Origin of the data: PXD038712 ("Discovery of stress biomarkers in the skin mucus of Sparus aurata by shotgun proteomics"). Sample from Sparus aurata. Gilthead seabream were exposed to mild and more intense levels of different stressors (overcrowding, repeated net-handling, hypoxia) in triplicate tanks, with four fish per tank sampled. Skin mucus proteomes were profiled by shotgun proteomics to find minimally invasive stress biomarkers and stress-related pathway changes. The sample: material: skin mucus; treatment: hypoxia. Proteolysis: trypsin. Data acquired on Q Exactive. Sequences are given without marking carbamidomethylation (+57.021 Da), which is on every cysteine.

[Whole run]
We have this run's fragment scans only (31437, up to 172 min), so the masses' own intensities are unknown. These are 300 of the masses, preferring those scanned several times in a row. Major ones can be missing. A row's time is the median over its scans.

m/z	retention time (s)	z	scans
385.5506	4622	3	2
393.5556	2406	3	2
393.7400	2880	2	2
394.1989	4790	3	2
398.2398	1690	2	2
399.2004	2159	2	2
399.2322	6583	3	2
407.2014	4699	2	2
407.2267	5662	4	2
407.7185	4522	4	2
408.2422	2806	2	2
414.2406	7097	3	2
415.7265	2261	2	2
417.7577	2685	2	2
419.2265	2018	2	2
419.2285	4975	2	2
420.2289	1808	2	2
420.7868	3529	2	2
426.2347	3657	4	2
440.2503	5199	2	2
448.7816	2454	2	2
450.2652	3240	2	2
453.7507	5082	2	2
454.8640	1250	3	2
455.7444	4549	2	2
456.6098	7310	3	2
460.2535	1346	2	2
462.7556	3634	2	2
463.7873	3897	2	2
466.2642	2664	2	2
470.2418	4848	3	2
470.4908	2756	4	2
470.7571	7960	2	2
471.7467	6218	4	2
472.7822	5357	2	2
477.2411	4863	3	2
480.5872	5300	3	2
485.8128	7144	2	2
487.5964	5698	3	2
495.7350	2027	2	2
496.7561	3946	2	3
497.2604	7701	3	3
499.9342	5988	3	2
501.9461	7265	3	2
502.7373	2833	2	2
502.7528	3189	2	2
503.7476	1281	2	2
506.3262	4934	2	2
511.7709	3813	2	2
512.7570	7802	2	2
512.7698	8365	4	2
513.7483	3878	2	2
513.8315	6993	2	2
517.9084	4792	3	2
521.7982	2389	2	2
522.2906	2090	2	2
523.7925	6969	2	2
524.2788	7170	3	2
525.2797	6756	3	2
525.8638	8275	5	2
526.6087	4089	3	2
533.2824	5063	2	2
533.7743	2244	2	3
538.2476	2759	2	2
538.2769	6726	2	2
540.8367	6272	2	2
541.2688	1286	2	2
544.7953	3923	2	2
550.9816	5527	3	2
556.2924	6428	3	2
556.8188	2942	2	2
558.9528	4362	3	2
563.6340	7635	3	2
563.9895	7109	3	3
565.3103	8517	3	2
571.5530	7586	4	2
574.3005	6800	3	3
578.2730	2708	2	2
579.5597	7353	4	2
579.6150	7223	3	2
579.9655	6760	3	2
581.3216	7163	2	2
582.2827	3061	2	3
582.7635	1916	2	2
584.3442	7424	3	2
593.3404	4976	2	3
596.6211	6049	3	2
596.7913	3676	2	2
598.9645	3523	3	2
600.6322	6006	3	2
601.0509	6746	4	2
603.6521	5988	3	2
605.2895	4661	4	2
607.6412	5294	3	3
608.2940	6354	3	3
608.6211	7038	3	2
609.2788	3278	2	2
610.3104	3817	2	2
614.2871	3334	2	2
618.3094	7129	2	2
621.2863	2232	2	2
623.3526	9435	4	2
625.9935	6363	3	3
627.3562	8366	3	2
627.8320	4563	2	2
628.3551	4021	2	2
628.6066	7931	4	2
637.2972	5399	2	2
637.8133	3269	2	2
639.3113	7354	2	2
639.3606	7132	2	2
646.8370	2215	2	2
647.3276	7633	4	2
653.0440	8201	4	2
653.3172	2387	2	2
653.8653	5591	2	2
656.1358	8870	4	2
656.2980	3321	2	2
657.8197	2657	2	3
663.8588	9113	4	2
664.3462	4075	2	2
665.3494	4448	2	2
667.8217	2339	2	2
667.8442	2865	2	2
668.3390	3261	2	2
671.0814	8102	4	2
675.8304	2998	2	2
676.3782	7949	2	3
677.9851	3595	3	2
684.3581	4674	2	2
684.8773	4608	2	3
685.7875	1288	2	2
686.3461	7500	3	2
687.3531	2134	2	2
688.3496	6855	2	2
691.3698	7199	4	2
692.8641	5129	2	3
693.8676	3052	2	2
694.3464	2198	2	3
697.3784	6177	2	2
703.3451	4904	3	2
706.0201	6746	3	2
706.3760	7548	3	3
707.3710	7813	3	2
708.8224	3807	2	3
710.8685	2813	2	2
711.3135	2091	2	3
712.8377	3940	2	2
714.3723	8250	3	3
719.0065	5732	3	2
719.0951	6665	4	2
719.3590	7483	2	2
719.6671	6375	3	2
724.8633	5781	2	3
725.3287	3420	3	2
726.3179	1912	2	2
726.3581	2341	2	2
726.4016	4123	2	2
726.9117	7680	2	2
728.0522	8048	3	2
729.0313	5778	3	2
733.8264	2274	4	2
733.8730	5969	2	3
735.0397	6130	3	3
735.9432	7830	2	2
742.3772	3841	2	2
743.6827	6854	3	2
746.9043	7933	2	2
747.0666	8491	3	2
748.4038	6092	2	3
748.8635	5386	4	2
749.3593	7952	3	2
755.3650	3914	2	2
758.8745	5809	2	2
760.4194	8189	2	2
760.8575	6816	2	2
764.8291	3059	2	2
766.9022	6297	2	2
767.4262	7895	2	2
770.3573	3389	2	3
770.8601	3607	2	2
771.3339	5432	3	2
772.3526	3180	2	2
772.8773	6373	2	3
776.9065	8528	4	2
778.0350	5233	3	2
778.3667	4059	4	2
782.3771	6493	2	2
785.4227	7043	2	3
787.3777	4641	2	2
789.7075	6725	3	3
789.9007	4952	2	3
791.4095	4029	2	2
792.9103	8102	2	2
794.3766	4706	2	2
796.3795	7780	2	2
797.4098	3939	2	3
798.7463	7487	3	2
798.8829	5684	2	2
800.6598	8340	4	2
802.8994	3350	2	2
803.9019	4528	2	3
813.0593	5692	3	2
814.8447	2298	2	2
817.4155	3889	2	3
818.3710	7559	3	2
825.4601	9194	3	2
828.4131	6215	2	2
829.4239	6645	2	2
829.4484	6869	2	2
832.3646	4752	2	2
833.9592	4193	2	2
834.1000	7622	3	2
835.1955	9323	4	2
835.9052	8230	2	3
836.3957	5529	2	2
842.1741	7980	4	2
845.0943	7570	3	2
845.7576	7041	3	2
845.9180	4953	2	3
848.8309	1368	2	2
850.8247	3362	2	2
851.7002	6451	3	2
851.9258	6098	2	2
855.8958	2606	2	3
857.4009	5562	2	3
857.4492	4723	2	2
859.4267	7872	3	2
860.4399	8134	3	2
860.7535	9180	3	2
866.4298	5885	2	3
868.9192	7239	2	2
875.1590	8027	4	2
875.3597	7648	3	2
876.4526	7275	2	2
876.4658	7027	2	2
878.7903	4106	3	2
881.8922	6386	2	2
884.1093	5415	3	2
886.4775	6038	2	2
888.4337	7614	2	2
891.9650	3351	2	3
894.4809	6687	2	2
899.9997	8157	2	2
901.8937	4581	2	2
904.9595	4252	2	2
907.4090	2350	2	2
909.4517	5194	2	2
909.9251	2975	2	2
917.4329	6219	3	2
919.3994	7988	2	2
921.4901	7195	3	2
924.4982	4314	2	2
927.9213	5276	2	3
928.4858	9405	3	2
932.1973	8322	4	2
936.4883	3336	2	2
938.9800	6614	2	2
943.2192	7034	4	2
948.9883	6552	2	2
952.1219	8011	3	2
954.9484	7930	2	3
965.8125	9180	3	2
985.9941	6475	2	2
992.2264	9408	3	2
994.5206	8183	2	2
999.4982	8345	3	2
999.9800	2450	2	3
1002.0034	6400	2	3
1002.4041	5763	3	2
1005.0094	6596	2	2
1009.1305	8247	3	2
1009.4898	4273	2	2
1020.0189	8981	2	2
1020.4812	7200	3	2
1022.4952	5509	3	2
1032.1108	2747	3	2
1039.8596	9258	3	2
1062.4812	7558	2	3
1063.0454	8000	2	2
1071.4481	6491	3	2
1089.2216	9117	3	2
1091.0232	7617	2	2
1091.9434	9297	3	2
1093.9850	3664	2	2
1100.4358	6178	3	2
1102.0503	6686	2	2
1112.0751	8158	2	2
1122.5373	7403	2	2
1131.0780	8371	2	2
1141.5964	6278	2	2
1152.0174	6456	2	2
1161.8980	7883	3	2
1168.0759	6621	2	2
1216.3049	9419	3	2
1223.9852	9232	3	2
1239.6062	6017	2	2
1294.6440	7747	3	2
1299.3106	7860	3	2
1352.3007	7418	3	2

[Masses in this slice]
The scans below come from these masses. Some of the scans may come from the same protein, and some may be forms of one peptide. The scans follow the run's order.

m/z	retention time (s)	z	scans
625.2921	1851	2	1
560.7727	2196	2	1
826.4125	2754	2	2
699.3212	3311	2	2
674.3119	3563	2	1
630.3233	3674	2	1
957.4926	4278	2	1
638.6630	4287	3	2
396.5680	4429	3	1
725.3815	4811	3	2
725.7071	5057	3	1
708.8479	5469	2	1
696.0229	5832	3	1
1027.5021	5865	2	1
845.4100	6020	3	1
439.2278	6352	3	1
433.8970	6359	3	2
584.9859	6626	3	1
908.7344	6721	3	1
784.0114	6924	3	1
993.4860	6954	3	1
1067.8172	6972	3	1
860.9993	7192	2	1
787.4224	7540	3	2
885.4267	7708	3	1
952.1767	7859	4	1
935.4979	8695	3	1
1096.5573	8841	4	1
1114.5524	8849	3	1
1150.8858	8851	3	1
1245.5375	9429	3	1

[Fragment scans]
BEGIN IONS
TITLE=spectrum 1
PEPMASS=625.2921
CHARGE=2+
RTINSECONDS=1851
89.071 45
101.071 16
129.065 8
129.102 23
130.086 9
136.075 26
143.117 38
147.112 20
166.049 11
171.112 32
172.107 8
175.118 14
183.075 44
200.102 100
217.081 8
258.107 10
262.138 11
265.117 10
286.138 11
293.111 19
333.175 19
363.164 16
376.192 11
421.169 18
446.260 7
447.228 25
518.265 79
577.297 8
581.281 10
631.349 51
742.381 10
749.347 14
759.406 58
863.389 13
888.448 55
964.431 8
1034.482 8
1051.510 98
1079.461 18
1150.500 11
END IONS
Fragment matches: 147.112 is y1, 262.138 is y2, 333.175 is y3, 446.260 is y4, 577.297 is y5, 749.347 is y7, 863.389 is y8, 964.431 is y9, 1079.461 is y10, 1150.500 is y11, 171.112 is b2, 286.138 is b3, 129.102 is y1-H2O, 130.086 is y1-NH3, 143.117 is a2
Top candidate: VADTNGDMIADK
Match probability: 0.99
Another precursor seems to contribute: AQYEQIAANSR, charge 2, m/z 625.81; its peaks: 175.118 is y1, 200.102 is b2, 363.164 is b3, 376.192 is y3, 447.228 is y4, 518.265 is y5, 631.349 is y6, 759.406 is y7, 888.448 is y8, 1051.510 is y9

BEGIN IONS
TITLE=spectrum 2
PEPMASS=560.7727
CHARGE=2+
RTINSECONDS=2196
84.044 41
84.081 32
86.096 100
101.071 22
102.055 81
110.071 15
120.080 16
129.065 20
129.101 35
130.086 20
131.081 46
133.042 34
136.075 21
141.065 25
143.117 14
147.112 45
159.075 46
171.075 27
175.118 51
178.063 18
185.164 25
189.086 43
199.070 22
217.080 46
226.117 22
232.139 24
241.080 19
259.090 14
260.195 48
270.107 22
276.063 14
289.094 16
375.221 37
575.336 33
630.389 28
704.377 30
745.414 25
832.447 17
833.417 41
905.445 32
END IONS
Fragment matches: 147.112 is y1, 260.195 is y2, 375.221 is y3, 575.336 is y5, 704.377 is y6, 833.417 is y7, 159.075 is b2, 129.101 is y1-H2O, 130.086 is y1-NH3, 141.065 is b2-H2O, 270.107 is b3-H2O, 131.081 is a2, 84.044 is E-H2O immonium, 84.081 is K-NH3 immonium, 86.096 is L/I immonium, 102.055 is E immonium
Top candidate: ASEEESIDLK
Match probability: 0.99

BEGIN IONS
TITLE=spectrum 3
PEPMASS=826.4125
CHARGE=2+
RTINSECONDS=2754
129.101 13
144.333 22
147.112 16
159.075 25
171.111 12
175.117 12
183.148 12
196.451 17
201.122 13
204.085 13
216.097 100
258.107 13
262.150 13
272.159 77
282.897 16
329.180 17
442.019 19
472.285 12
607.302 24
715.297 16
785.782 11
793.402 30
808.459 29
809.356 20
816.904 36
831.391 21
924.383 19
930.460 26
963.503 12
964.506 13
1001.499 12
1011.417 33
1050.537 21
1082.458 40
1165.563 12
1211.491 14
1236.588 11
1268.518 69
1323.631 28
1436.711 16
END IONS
Fragment matches: 147.112 is y1, 607.302 is y6, 793.402 is y8, 963.503 is y10, 1050.537 is y11, 1165.563 is y12, 1323.631 is y14, 1436.711 is y15, 216.097 is b2, 329.180 is b3, 129.101 is y1-H2O, 272.159 is int. ISA, 964.506 is y10 13C
Top candidate: SQISADSGLSVTSGSQK
Match probability: 0.99

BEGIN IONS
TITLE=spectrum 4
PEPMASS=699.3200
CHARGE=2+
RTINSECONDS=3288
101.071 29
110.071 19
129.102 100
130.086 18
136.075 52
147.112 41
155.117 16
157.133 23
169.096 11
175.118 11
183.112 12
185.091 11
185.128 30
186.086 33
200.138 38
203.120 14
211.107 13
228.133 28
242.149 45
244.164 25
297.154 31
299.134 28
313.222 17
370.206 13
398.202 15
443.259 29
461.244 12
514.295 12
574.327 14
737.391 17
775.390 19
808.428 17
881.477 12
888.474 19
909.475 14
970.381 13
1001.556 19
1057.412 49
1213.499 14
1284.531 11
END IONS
Fragment matches: 147.112 is y1, 970.381 is y8, 1057.412 is y9, 1213.499 is y11, 1284.531 is y12, 185.128 is b2, 242.149 is b3, 129.102 is y1-H2O, 130.086 is y1-NH3, 157.133 is a2, 228.133 is int. AGV
Top candidate: IAGVSSTEEMDMK
Match probability: 0.99

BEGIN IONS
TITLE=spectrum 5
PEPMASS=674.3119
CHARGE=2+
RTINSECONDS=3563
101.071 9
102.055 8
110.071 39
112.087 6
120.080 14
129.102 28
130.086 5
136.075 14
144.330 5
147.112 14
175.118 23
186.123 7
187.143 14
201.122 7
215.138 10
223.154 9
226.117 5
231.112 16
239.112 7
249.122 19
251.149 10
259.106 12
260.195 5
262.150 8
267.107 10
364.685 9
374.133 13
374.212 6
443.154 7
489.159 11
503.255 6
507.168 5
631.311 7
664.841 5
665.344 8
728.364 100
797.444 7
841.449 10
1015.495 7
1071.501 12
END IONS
Fragment matches: 175.118 is y1, 374.212 is y3, 503.255 is y4, 631.311 is y5, 728.364 is y6, 364.685 is y6(2+), 841.449 is y7, 1071.501 is y9, 507.168 is b4, 259.106 is b2-H2O, 374.133 is b3-H2O, 489.159 is b4-H2O, 102.055 is a1, 249.122 is a2, 226.117 is int. PQ, 101.071 is Q immonium, 112.087 is R-NH3 immonium, 120.080 is F immonium
Top candidate: EFDDLPQEAQR
Match probability: 0.99

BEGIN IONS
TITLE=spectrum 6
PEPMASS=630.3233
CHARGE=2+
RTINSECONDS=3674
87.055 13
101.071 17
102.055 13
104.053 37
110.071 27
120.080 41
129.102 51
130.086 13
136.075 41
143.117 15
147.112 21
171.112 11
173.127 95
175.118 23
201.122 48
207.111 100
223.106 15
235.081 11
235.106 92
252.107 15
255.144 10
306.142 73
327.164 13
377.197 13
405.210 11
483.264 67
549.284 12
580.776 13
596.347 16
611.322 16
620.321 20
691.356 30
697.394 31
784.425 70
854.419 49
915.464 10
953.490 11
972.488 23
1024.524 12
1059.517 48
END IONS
Fragment matches: 175.118 is y1, 483.264 is y4, 596.347 is y5, 697.394 is y6, 784.425 is y7, 915.464 is y8, 972.488 is y9, 1059.517 is y10, 201.122 is b2, 255.144 is y2-NH3, 327.164 is b4-H2O, 173.127 is a2, 87.055 is N immonium, 104.053 is M immonium
Top candidate: SLSGMSTLPNPR
Match probability: 0.99

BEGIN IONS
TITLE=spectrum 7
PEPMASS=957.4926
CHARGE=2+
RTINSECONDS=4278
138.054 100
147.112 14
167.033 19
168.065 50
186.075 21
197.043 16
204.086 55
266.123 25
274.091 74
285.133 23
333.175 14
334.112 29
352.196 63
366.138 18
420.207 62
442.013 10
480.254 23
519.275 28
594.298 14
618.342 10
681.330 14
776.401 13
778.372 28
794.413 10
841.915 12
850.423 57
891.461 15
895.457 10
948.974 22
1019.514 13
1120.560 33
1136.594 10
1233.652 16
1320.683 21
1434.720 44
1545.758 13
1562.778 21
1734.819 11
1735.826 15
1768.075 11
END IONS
Fragment matches: 147.112 is y1, 333.175 is y3, 420.207 is y4, 519.275 is y5, 618.342 is y6, 778.372 is y7, 891.461 is y8, 1019.514 is y9, 1120.560 is y10, 1233.652 is y11, 1320.683 is y12, 1434.720 is y13, 1562.778 is y14, 850.423 is y15(2+), 352.196 is b3, 480.254 is b4, 594.298 is b5, 681.330 is b6, 794.413 is b7, 895.457 is b8, 1136.594 is b10, 1545.758 is y14-NH3, 841.915 is y15-NH3(2+), 776.401 is b7-H2O, 948.974 is p-NH3(2+), 266.123 is int. HQ
Top candidate: TLHQNSITQLCVVSGEK
Match probability: 0.99

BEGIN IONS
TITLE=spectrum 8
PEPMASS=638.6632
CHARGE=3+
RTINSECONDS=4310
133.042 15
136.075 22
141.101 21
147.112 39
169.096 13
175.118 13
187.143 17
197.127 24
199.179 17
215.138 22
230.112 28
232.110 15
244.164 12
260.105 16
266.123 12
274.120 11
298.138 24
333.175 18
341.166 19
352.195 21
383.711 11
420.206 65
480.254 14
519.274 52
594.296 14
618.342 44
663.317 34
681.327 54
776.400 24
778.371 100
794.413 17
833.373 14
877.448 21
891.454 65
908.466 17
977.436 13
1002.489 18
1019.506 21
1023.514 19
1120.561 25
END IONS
The same neutral mass as scan 7, in a different charge state. Recurring here: that scan's y3, y4, y5, y6, y7, y8, y9 and y10.
Fragment matches: 147.112 is y1, 333.175 is y3, 420.206 is y4, 519.274 is y5, 618.342 is y6, 778.371 is y7, 891.454 is y8, 1019.506 is y9, 1120.561 is y10, 215.138 is b2, 352.195 is b3, 480.254 is b4, 594.296 is b5, 681.327 is b6, 341.166 is b6(2+), 794.413 is b7, 1023.514 is b9, 1002.489 is y9-NH3, 197.127 is b2-H2O, 663.317 is b6-H2O, 776.400 is b7-H2O, 877.448 is b8-H2O, 187.143 is a2, 230.112 is int. TQ, 232.110 is int. CV-CO, 260.105 is int. CV, 266.123 is int. HQ, 274.120 is int. LC, 133.042 is C(cam) immonium
Top candidate: TLHQNSITQLCVVSGEK
Match probability: 0.99

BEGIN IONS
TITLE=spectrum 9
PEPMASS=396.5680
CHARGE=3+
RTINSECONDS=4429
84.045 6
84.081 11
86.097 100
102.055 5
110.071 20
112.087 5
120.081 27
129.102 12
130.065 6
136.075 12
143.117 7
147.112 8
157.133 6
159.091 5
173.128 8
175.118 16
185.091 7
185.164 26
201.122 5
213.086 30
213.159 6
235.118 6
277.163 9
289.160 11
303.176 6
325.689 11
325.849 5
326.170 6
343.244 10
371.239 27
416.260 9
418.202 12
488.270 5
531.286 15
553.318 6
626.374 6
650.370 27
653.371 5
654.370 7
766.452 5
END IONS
Fragment matches: 175.118 is y1, 416.260 is y4, 553.318 is y5, 277.163 is y5(2+), 650.370 is y6, 325.689 is y6(2+), 488.270 is y9(2+), 325.849 is y9(3+), 213.159 is b2, 185.164 is a2, 185.091 is int. PD-CO, 213.086 is int. PD, 235.118 is int. PH, 326.170 is int. LPD, 86.097 is L/I immonium, 110.071 is H immonium, 112.087 is R-NH3 immonium
Top candidate: VLPDLPHAGLR
Match probability: 0.99
Another precursor seems to contribute: RTIPWLENR, charge 3, m/z 395.56; its peaks: 289.160 is y2, 371.239 is b3, 418.202 is y3, 531.286 is y4, 654.370 is b5

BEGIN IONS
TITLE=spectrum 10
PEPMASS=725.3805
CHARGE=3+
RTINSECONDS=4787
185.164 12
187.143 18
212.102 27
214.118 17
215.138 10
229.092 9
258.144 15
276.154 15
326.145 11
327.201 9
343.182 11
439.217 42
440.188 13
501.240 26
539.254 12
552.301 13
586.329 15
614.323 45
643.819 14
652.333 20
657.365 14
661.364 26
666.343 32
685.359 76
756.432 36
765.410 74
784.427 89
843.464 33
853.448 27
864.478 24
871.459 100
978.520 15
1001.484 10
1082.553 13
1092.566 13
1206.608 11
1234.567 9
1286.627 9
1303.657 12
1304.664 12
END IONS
Fragment matches: 276.154 is y2, 439.217 is y3, 552.301 is y4, 666.343 is y5, 765.410 is y6, 864.478 is y7, 978.520 is y8, 1092.566 is y9, 1206.608 is y10, 1303.657 is y11, 652.333 is y11(2+), 501.240 is b4, 614.323 is b5, 685.359 is b6, 343.182 is b6(2+), 784.427 is b7, 871.459 is b8, 1082.553 is b10, 258.144 is y2-H2O, 1286.627 is y11-NH3, 643.819 is y11-NH3(2+), 853.448 is b8-H2O, 586.329 is a5, 657.365 is a6, 756.432 is a7, 843.464 is a8, 212.102 is int. PN, 214.118 is int. NV, 229.092 is int. NN, 326.145 is int. PNN, 327.201 is int. VNI, 440.188 is int. PNNN, 539.254 is int. PNNNV, 1304.664 is y11 13C
Top candidate: DRTQIAVSPNNNVVNIYEK
Match probability: 0.99

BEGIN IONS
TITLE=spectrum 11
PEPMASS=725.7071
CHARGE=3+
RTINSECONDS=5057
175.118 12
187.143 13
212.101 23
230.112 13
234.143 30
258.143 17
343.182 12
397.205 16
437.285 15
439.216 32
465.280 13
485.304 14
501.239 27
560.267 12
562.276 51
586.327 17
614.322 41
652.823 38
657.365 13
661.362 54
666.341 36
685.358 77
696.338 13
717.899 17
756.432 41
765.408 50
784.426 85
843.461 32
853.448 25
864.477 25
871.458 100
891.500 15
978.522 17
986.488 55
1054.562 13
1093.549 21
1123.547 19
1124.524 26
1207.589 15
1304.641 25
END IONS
Relative to scan 10, the neutral mass is about 0.98 Da heavier. Recurring here: scan 10's b6(2+), b7, b8, y3, y5, y6, y7 and y8. Moved by the same mass, divided by the ion's charge: scan 10's y9 to 1093.549, y10 to 1207.589, y11 to 1304.641, y11(2+) to 652.823.
Fragment matches: 439.216 is y3, 666.341 is y5, 765.408 is y6, 864.477 is y7, 978.522 is y8, 1093.549 is y9, 1207.589 is y10, 1304.641 is y11, 652.823 is y11(2+), 696.338 is y12(2+), 501.239 is b4, 614.322 is b5, 685.358 is b6, 343.182 is b6(2+), 784.426 is b7, 871.458 is b8, 258.143 is y2-H2O, 853.448 is b8-H2O, 586.327 is a5, 657.365 is a6, 756.432 is a7, 843.461 is a8, 212.101 is int. PN, 230.112 is int. TQ
Top candidate: DRTQIAVSPNN(+0.98)NVVNIYEK
Match probability: 0.75
Other contenders: DRTQIAVSPN(+0.98)NNVVNIYEK 0.10; DRTQIAVSPNNN(+0.98)VVNIYEK 0.10
Too few site-determining ions to place the modification firmly.

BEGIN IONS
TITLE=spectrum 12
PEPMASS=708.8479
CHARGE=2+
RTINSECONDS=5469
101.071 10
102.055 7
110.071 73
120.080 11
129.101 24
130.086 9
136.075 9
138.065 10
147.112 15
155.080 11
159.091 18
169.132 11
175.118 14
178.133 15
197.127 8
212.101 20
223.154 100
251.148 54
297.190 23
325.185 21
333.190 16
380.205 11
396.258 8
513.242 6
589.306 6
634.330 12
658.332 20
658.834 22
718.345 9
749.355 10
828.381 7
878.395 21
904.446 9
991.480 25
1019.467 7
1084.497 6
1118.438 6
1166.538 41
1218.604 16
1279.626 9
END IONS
Fragment matches: 147.112 is y1, 333.190 is y2, 589.306 is y4, 718.345 is y5, 904.446 is y7, 1019.467 is y8, 1166.538 is y9, 1279.626 is y10, 251.148 is b2, 513.242 is b4, 828.381 is b7, 1084.497 is b9, 129.101 is y1-H2O, 130.086 is y1-NH3, 380.205 is b3-H2O, 223.154 is a2, 101.071 is Q immonium, 102.055 is E immonium, 110.071 is H immonium, 120.080 is F immonium, 159.091 is W immonium
Top candidate: HIFDSVEQQWK
Match probability: 0.99
Another precursor seems to contribute: VPGGIIEDSCVLR, charge 2, m/z 707.87; its peaks: 175.118 is y1, 197.127 is b2, 634.330 is y5, 749.355 is y6, 878.395 is y7, 991.480 is y8, 1218.604 is y11

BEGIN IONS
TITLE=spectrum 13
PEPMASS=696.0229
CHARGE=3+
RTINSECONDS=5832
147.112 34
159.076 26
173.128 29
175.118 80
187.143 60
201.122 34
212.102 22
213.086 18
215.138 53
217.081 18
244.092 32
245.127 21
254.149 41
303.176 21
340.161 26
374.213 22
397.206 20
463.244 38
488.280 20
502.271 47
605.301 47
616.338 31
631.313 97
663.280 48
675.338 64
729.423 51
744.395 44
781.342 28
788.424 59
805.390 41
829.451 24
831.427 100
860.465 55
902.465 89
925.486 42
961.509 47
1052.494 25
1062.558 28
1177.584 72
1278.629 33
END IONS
Fragment matches: 175.118 is y1, 303.176 is y2, 374.213 is y3, 502.271 is y4, 631.313 is y5, 744.395 is y6, 831.427 is y7, 902.465 is y8, 605.301 is y17(3+), 159.076 is b2, 254.149 is b3-H2O, 1052.494 is b11-H2O, 340.161 is int. PNQ
Top candidate: GTIPNQASAETLASLEQAQR picked at isotope +1
Match probability: 0.90

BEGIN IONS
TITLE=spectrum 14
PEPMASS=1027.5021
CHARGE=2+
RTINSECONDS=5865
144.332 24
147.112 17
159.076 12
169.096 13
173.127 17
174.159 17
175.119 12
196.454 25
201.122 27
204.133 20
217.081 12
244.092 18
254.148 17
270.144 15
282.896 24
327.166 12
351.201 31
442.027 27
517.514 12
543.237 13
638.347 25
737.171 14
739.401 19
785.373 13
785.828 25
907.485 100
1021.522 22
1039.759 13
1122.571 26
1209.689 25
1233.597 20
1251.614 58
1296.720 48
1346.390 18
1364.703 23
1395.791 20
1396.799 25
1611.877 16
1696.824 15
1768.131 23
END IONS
Fragment matches: 147.112 is y1, 204.133 is y2, 351.201 is y3, 638.347 is y6, 739.401 is y7, 907.485 is y9, 1021.522 is y10, 1122.571 is y11, 1251.614 is y12, 1364.703 is y13, 159.076 is b2, 1233.597 is y12-H2O, 254.148 is b3-H2O, 543.237 is b6-H2O, 169.096 is int. PA, 173.127 is int. LS-CO, 201.122 is int. LS, 217.081 is int. SE, 270.144 is int. PAT
Top candidate: GTLSDSEIETNPATSTVFGK
Match probability: 0.99

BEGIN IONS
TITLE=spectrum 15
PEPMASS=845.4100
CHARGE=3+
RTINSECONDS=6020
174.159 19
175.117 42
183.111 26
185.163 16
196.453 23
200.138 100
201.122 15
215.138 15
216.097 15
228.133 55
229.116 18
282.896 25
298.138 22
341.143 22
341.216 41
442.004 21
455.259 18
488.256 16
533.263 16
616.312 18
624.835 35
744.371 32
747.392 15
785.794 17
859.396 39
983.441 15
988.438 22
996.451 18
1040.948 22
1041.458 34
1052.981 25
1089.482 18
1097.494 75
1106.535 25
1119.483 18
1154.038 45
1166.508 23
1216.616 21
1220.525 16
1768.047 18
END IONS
Fragment matches: 175.117 is y1, 488.256 is y4, 616.312 is y5, 744.371 is y6, 859.396 is y7, 988.438 is y8, 1119.483 is y9, 1220.525 is y10, 983.441 is y16(2+), 1040.948 is y17(2+), 1097.494 is y18(2+), 1154.038 is y19(2+), 228.133 is b2, 341.216 is b3, 200.138 is a2, 183.111 is int. VT-H2O, 201.122 is int. VT, 229.116 is int. ID, 1041.458 is y17(2+) 13C
Top candidate: NLLIDNNRDFVTMEDQQGQQR
Match probability: 0.99

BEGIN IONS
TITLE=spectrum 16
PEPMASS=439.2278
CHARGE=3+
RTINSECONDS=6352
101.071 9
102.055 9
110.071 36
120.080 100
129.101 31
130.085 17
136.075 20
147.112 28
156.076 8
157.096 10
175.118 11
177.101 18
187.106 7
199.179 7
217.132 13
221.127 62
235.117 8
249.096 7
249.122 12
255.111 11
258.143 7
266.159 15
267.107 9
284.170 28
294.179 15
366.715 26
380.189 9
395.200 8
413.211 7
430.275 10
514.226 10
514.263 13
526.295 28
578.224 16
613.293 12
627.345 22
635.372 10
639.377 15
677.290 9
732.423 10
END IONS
Fragment matches: 147.112 is y1, 284.170 is y2, 413.211 is y3, 526.295 is y4, 639.377 is y5, 578.224 is b5, 677.290 is b6, 129.101 is y1-H2O, 130.085 is y1-NH3, 266.159 is y2-H2O, 395.200 is y3-H2O, 514.226 is b5-CH4SO, 613.293 is b6-CH4SO, 249.096 is int. EH-H2O, 267.107 is int. EH, 380.189 is int. LEH, 102.055 is E immonium, 110.071 is H immonium, 120.080 is F immonium
Top candidate: M(+15.99)PFGEVLLEHK
Match probability: 0.99

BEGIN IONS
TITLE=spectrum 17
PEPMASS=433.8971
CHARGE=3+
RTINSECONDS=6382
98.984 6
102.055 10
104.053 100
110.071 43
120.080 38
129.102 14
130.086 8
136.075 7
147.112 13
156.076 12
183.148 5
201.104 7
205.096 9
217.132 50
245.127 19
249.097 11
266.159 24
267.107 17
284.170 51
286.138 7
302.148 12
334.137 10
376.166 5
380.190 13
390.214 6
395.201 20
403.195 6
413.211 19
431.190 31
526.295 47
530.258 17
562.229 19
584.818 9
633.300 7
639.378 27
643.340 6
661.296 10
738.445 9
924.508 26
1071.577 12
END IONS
Relative to scan 16, the neutral mass is about 15.99 Da lighter. Recurring here: that scan's y1, y2, y3, y4 and y5. Moved by the same mass: that scan's b5 to 562.229, b6 to 661.296.
Fragment matches: 147.112 is y1, 284.170 is y2, 413.211 is y3, 526.295 is y4, 639.378 is y5, 738.445 is y6, 924.508 is y8, 1071.577 is y9, 584.818 is y10(2+), 390.214 is y10(3+), 376.166 is b3, 562.229 is b5, 661.296 is b6, 129.102 is y1-H2O, 130.086 is y1-NH3, 266.159 is y2-H2O, 395.201 is y3-H2O, 201.104 is a2, 633.300 is a6, 205.096 is int. FG, 217.132 is int. PF-CO, 245.127 is int. PF, 249.097 is int. EH-H2O, 267.107 is int. EH, 286.138 is int. GEV, 302.148 is int. PFG, 334.137 is int. FGE, 380.190 is int. LEH, 431.190 is int. PFGE, 530.258 is int. PFGEV, 643.340 is int. PFGEVL, 102.055 is E immonium, 104.053 is M immonium, 110.071 is H immonium, 120.080 is F immonium
Top candidate: MPFGEVLLEHK
Match probability: 0.99

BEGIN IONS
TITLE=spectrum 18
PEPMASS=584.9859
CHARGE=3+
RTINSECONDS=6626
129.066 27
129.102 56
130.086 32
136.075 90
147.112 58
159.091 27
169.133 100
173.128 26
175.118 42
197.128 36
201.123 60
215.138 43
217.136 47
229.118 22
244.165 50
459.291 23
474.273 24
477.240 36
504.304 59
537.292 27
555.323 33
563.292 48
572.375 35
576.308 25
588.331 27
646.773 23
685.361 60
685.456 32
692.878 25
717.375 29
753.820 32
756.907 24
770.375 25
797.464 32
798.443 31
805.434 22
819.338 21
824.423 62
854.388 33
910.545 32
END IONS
Fragment matches: 147.112 is y1, 588.331 is y6, 717.375 is y7, 555.323 is b5, 824.423 is b8, 129.102 is y1-H2O, 130.086 is y1-NH3
Top candidate: ARDIVPGDIVEVAVGDK
Match probability: 0.90

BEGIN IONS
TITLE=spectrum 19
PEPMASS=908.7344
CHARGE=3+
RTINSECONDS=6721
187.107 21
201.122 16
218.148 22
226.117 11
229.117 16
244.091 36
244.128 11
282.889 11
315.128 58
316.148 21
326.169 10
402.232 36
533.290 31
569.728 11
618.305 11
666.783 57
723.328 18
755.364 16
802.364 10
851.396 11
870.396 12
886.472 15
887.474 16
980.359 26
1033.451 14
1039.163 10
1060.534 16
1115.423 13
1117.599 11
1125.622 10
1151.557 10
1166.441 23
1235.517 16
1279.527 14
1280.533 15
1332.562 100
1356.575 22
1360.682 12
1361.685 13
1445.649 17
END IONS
Fragment matches: 218.148 is y2, 618.305 is y6, 755.364 is y7, 870.396 is y8, 1033.451 is y9, 1235.517 is y11, 1332.562 is y12, 666.783 is y12(2+), 1445.649 is y13, 723.328 is y13(2+), 980.359 is b8, 1166.441 is b9, 1279.527 is b10, 201.122 is y2-NH3, 244.091 is b4-NH3(2+), 1280.533 is b22-H2O(2+), 244.128 is int. DK
Top candidate: MDKEETMDWILPSDYDHAEAEAK
Match probability: 0.90

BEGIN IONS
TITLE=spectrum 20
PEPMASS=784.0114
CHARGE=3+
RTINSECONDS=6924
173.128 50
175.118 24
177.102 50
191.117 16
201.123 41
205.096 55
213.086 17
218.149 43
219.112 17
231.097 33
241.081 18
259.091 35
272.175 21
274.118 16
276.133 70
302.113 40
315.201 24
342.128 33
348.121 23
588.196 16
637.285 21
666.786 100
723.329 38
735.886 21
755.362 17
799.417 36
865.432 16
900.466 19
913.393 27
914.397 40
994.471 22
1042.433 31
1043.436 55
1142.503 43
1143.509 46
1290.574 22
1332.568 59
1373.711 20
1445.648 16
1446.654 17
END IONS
Relative to scan 19, the neutral mass is about 374.17 Da lighter. Shared peaks include that scan's y2, y7, y12, y12(2+), y13 and y13(2+).
Fragment matches: 218.149 is y2, 755.362 is y7, 1332.568 is y12, 666.786 is y12(2+), 1445.648 is y13, 723.329 is y13(2+), 259.091 is b2, 201.123 is y2-NH3, 241.081 is b2-H2O, 342.128 is b3-H2O, 588.196 is b5-H2O, 231.097 is a2, 348.121 is int. TMD, 1446.654 is y13 13C
Top candidate: EETMDWILPSDYDHAEAEAK
Match probability: 0.90

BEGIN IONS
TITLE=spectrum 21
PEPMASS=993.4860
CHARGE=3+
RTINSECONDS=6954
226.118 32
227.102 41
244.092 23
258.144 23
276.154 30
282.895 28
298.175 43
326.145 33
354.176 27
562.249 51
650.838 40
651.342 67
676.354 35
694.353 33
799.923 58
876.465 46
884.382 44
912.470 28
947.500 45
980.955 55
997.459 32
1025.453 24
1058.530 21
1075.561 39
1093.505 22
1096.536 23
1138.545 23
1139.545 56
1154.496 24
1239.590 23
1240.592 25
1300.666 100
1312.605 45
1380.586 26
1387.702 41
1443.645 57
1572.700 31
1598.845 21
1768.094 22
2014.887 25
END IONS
Fragment matches: 276.154 is y2, 676.354 is y6, 876.465 is y8, 947.500 is y9, 1075.561 is y10, 1300.666 is y12, 650.838 is y12(2+), 1387.702 is y13, 694.353 is y13(2+), 912.470 is y17(2+), 1025.453 is b9, 1154.496 is b10, 1380.586 is b12, 258.144 is y2-H2O, 1058.530 is y10-NH3, 997.459 is a9, 226.118 is int. PQ, 227.102 is int. EP, 244.092 is int. NE, 298.175 is int. PLS, 354.176 is int. PQQ, 562.249 is int. PTYAE, 651.342 is int. PLSPQQ
Top candidate: YSVNEPTYAEPEPLSPQQASLSAIEEK picked at isotope +1
Match probability: 0.90

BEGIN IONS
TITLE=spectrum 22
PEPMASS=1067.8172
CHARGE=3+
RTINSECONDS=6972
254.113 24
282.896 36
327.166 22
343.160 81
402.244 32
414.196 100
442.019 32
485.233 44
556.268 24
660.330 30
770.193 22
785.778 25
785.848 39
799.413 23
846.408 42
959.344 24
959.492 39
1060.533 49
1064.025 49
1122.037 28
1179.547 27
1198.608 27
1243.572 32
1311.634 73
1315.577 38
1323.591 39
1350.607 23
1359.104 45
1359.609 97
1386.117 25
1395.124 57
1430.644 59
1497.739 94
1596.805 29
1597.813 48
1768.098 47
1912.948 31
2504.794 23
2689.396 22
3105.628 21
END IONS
Fragment matches: 402.244 is y3, 660.330 is y5, 846.408 is y6, 959.492 is y7, 1060.533 is y8, 1311.634 is y10, 1497.739 is y12, 1596.805 is y13, 1064.025 is y18(2+), 1243.572 is y21(2+), 1323.591 is y22(2+), 1359.104 is y23(2+), 343.160 is b3, 414.196 is b4, 485.233 is b5, 556.268 is b6, 1386.117 is y24-NH3(2+), 1359.609 is y23(2+) 13C, 1597.813 is y13 13C
Top candidate: DVQAAACEDDSQSDIVSVNHTLWEENIR
Match probability: 0.99

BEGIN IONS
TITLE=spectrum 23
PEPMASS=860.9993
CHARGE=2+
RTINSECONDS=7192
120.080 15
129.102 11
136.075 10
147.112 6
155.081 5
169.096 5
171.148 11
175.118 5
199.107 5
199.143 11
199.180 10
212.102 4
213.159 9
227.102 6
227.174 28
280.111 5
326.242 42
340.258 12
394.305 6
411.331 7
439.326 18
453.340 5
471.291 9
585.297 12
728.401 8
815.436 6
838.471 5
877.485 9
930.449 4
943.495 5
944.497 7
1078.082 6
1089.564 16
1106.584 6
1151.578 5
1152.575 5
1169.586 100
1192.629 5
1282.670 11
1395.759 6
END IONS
Fragment matches: 175.118 is y1, 728.401 is y7, 815.436 is y8, 943.495 is y9, 1169.586 is y11, 585.297 is y11(2+), 1282.670 is y12, 1395.759 is y13, 227.174 is b2, 326.242 is b3, 439.326 is b4, 1151.578 is y11-H2O, 199.180 is a2, 411.331 is a4, 155.081 is int. PG, 199.107 is int. PE-CO, 213.159 is int. LV, 227.102 is int. PE, 944.497 is y9 13C, 1152.575 is y11-H2O 13C
Top candidate: LLVLLPEQSPGTLANR
Match probability: 0.99

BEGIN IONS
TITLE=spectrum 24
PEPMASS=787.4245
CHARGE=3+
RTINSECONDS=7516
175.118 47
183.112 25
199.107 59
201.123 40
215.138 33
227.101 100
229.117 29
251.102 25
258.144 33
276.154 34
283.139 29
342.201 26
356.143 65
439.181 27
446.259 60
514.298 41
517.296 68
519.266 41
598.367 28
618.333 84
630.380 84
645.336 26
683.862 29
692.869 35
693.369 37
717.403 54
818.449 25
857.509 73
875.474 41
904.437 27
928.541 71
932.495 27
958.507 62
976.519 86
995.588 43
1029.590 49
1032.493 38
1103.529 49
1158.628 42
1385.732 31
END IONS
Fragment matches: 276.154 is y2, 446.259 is y4, 517.296 is y5, 630.380 is y6, 857.509 is y8, 928.541 is y9, 1029.590 is y10, 1158.628 is y11, 692.869 is y13(2+), 693.369 is y20(3+), 283.139 is b3, 519.266 is b5, 618.333 is b6, 717.403 is b7, 818.449 is b8, 875.474 is b9, 976.519 is b10, 258.144 is y2-H2O, 683.862 is y13-H2O(2+), 958.507 is b10-H2O, 183.112 is int. VT-H2O, 199.107 is int. TP, 201.123 is int. VT, 227.101 is int. PE, 356.143 is int. PEE
Top candidate: PANVHVVTGTPEETANILAGLEK
Match probability: 0.90
Another precursor seems to contribute: LDLMAQQMMPEIR, charge 2, m/z 788.39; its peaks: 175.118 is y1, 229.117 is b2, 342.201 is b3, 514.298 is y4, 645.336 is y5, 904.437 is y7, 1032.493 is y8, 1103.529 is y9

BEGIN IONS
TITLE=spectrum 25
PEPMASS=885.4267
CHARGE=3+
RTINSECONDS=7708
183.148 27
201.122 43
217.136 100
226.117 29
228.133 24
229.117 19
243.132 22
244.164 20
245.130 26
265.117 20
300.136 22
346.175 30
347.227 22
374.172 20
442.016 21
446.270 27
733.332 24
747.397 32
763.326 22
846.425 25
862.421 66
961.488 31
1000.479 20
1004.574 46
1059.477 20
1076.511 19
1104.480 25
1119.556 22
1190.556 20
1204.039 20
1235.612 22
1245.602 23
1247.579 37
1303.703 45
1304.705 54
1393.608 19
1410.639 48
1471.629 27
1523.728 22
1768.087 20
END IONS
Fragment matches: 446.270 is y4, 747.397 is y7, 862.421 is y8, 961.488 is y9, 1076.511 is y10, 1190.556 is y11, 1247.579 is y12, 1410.639 is y13, 1523.728 is y14, 1393.608 is y13-NH3, 228.133 is a3
Top candidate: ASPSSTEFNPLIYGNDVDSVDVATR
Match probability: 0.90

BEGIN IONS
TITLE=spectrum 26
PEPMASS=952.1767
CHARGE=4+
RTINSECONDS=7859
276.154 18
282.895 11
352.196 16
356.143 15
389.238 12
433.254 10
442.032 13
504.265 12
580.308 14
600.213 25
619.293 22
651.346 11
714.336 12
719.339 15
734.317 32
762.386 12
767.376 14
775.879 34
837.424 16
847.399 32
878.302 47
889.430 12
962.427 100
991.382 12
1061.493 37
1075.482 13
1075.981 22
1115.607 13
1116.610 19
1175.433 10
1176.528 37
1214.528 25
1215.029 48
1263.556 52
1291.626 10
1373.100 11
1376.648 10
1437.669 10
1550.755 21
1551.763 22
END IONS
Fragment matches: no ion series assigned
Top candidate: no reliable match

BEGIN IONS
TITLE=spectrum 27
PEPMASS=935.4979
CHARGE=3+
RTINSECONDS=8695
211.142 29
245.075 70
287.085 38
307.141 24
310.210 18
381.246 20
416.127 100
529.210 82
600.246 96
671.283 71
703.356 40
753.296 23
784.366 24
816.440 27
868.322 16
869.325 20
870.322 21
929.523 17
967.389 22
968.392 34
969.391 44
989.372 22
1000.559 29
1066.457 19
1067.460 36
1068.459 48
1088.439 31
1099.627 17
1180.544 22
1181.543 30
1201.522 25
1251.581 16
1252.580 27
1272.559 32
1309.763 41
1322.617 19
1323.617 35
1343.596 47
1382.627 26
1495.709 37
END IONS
Fragment matches: 703.356 is y6, 816.440 is y7, 929.523 is y8, 1000.559 is y9, 1099.627 is y10, 1309.763 is y12, 1382.627 is b12, 1495.709 is b13
Top candidate: LLSQLQHCEESGIPLVAILGEQELK
Match probability: 0.90

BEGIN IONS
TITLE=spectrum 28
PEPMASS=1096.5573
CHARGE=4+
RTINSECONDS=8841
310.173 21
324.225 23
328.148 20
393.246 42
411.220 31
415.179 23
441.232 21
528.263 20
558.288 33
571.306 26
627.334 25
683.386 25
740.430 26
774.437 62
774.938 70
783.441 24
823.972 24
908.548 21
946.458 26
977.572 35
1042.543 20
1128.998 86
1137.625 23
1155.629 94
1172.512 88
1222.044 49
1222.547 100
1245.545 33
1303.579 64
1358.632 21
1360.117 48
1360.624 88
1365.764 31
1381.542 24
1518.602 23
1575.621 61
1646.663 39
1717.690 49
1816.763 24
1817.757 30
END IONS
Fragment matches: 310.173 is y2, 411.220 is y3, 558.288 is y4, 946.458 is y7, 1381.542 is y10, 1518.602 is y11, 1575.621 is y12, 1646.663 is y13, 1717.690 is y14, 1816.763 is y15, 1128.998 is y19(2+), 1172.512 is y20(2+), 1222.044 is y21(2+), 1303.579 is y22(2+), 1360.117 is y23(2+), 571.306 is b5, 1042.543 is b9, 1155.629 is b10, 1365.764 is b12, 683.386 is b12(2+), 783.441 is b14(2+), 1137.625 is b10-H2O, 774.437 is b14-H2O(2+), 823.972 is b15-H2O(2+), 324.225 is int. LPL, 328.148 is int. PTE, 415.179 is int. SPTE, 441.232 is int. PTEI, 774.938 is b14-H2O(2+) 13C, 1222.547 is y21(2+) 13C, 1360.624 is y23(2+) 13C, 1817.757 is y15 13C
Top candidate: EVTQLTVDRLPLLSVLYVSPTEIVAAGHDCCPYQFTYK
Match probability: 0.99

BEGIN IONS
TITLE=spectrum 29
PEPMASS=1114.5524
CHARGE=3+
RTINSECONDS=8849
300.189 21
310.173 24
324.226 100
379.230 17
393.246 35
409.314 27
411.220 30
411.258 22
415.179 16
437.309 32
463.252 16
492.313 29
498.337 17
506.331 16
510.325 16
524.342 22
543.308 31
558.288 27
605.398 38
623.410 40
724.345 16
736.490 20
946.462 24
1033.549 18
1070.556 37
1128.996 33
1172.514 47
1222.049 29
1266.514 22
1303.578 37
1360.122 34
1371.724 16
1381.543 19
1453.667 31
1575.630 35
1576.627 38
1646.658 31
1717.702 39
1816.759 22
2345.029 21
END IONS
Compared with scan 28, this peptide measures about 1041.56 Da lighter. Recurring here: scan 28's y13, y14, y15, y19(2+), y20(2+), y21(2+), y22(2+) and y23(2+).
Fragment matches: 310.173 is y2, 411.220 is y3, 558.288 is y4, 946.462 is y7, 1266.514 is y9, 1381.543 is y10, 1575.630 is y12, 1646.658 is y13, 1717.702 is y14, 1816.759 is y15, 1128.996 is y19(2+), 1172.514 is y20(2+), 1222.049 is y21(2+), 1303.578 is y22(2+), 1360.122 is y23(2+), 324.226 is b3, 437.309 is b4, 524.342 is b5, 623.410 is b6, 736.490 is b7, 506.331 is b5-H2O, 605.398 is b6-H2O, 409.314 is a4, 300.189 is int. LSV, 411.258 is int. PLLS, 415.179 is int. SPTE, 463.252 is int. SVLY, 510.325 is int. PLLSV, 1576.627 is y12 13C
Top candidate: LPLLSVLYVSPTEIVAAGHDCCPYQFTYK
Match probability: 0.99

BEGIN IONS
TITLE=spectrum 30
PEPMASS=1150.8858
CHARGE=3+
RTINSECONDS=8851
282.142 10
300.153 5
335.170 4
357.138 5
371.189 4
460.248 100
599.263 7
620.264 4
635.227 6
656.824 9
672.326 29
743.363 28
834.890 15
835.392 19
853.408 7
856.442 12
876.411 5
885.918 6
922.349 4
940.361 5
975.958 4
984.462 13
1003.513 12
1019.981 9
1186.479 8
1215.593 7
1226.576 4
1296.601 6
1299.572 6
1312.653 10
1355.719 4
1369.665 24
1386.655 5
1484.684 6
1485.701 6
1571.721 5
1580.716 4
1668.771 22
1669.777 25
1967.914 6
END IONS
Fragment matches: 460.248 is y4, 672.326 is y6, 743.363 is y7, 856.442 is y8, 1003.513 is y9, 1215.593 is y11, 1312.653 is y12, 656.824 is y12(2+), 1369.665 is y13, 1484.684 is y14, 1571.721 is y15, 1668.771 is y16, 834.890 is y16(2+), 1967.914 is y19, 984.462 is y19(2+), 1019.981 is y20(2+), 1186.479 is b11, 1299.572 is b12, 876.411 is y17-H2O(2+), 975.958 is y19-NH3(2+), 635.227 is b6-H2O, 940.361 is b9-H2O, 300.153 is int. ALD, 357.138 is int. PSDG, 371.189 is int. APTT, 599.263 is int. PTTPSD, 835.392 is y16(2+) 13C, 1669.777 is y16 13C
Top candidate: SFTDSDFSALDIIAPTTPSDGPPDFIAPDPSTR
Match probability: 0.90

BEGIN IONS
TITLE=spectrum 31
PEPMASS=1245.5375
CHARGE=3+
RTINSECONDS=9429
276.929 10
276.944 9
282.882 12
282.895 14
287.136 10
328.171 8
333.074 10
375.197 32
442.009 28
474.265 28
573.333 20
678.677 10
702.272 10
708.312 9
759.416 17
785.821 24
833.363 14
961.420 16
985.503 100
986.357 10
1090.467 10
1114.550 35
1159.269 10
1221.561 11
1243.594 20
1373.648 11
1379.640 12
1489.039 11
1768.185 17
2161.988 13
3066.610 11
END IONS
Fragment matches: 375.197 is y3, 474.265 is y4, 573.333 is y5, 759.416 is y6, 985.503 is y8, 1114.550 is y9, 1243.594 is y10, 833.363 is b8, 961.420 is b9, 1090.467 is b10, 287.136 is y2-NH3, 702.272 is b7-H2O
Top candidate: N(+0.98)GDGFIDLQEYIGDMFTSEDNEEEPEWVVAER
Match probability: 0.85

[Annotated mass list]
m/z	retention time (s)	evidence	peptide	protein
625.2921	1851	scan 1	VADTNGDMIADK	CALU
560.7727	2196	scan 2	ASEEESIDLK	Actin-related protein 2/3 complex subunit (A0A671UDP1)
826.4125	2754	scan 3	SQISADSGLSVTSGSQK	MADD
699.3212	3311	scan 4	IAGVSSTEEMDMK	RNF40
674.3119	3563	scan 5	EFDDLPQEAQR	ATP2A3
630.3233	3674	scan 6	SLSGMSTLPNPR	tjp3
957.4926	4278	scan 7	TLHQNSITQLCVVSGEK	Actin-related protein 2/3 complex subunit (A0A671UDP1)
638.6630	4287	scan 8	TLHQNSITQLCVVSGEK	Actin-related protein 2/3 complex subunit (A0A671UDP1)
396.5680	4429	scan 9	VLPDLPHAGLR	tjp3
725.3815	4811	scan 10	DRTQIAVSPNNNVVNIYEK	Actin-related protein 2/3 complex subunit (A0A671UDP1)
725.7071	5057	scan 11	DRTQIAVSPNN(+0.98)NVVNIYEK (site uncertain)	Actin-related protein 2/3 complex subunit (A0A671UDP1)
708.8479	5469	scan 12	HIFDSVEQQWK	CALU
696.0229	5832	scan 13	GTIPNQASAETLASLEQAQR picked at isotope +1	tjp3
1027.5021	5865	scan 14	GTLSDSEIETNPATSTVFGK	MADD
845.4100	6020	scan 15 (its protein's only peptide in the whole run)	NLLIDNNRDFVTMEDQQGQQR	usp40 (rests on one peptide)
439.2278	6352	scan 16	M(+15.99)PFGEVLLEHK	Actin-related protein 2/3 complex subunit (A0A671UDP1)
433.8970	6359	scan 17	MPFGEVLLEHK	Actin-related protein 2/3 complex subunit (A0A671UDP1)
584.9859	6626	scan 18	ARDIVPGDIVEVAVGDK	ATP2A3
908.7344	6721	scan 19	MDKEETMDWILPSDYDHAEAEAK	CALU
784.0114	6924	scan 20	EETMDWILPSDYDHAEAEAK	CALU
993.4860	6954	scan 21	YSVNEPTYAEPEPLSPQQASLSAIEEK picked at isotope +1	tjp3
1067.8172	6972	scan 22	DVQAAACEDDSQSDIVSVNHTLWEENIR	RNF40
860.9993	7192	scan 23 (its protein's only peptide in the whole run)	LLVLLPEQSPGTLANR	USP47 (rests on one peptide)
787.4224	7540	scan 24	PANVHVVTGTPEETANILAGLEK	phosphoenolpyruvate carboxykinase (GTP) (A0A671VLK4)
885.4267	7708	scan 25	ASPSSTEFNPLIYGNDVDSVDVATR	MADD
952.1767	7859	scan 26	no label	-
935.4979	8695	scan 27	LLSQLQHCEESGIPLVAILGEQELK	HARS1
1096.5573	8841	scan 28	EVTQLTVDRLPLLSVLYVSPTEIVAAGHDCCPYQFTYK	Actin-related protein 2/3 complex subunit (A0A671UDP1)
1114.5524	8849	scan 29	LPLLSVLYVSPTEIVAAGHDCCPYQFTYK	Actin-related protein 2/3 complex subunit (A0A671UDP1)
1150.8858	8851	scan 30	SFTDSDFSALDIIAPTTPSDGPPDFIAPDPSTR	tjp3
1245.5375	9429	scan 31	N(+0.98)GDGFIDLQEYIGDMFTSEDNEEEPEWVVAER	CALU

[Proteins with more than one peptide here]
- Scans 1, 12, 19, 20 and 31: 5 peptides of Calumenin a (CALU, A0A671UDV4). These scans cover residues 104-114, 162-173, 203-234 and 249-271 of its 315 residues.
- Scans 2, 7, 8, 10, 11, 16, 17, 28 and 29: 6 peptides of Actin-related protein 2/3 complex subunit (zgc:86896, A0A671UDP1). These scans cover residues 19-37, 189-199, 236-273 and 308-334 of its 358 residues.
- Scans 3, 14 and 25: 3 peptides of MAP kinase-activating death domain protein (MADD, A0A671Y361). These scans cover residues 496-520, 1193-1209 and 1272-1291 of its 1693 residues.
- Scans 4 and 22: 2 peptides of E3 ubiquitin protein ligase (RNF40, A0A671W5H6). These scans cover residues 73-85 and 301-328 of its 1040 residues.
- Scans 5 and 18: 2 peptides of Calcium-transporting ATPase (ATP2A3, A0A671TVP8). These scans cover residues 136-152 and 648-658 of its 1073 residues.
- Scans 6, 9, 13, 21 and 30: 5 peptides of Tight junction protein 3 (tjp3, A0A671U5G7). These scans cover residues 410-421, 471-481, 847-866 and 1216-1275 of its 1339 residues.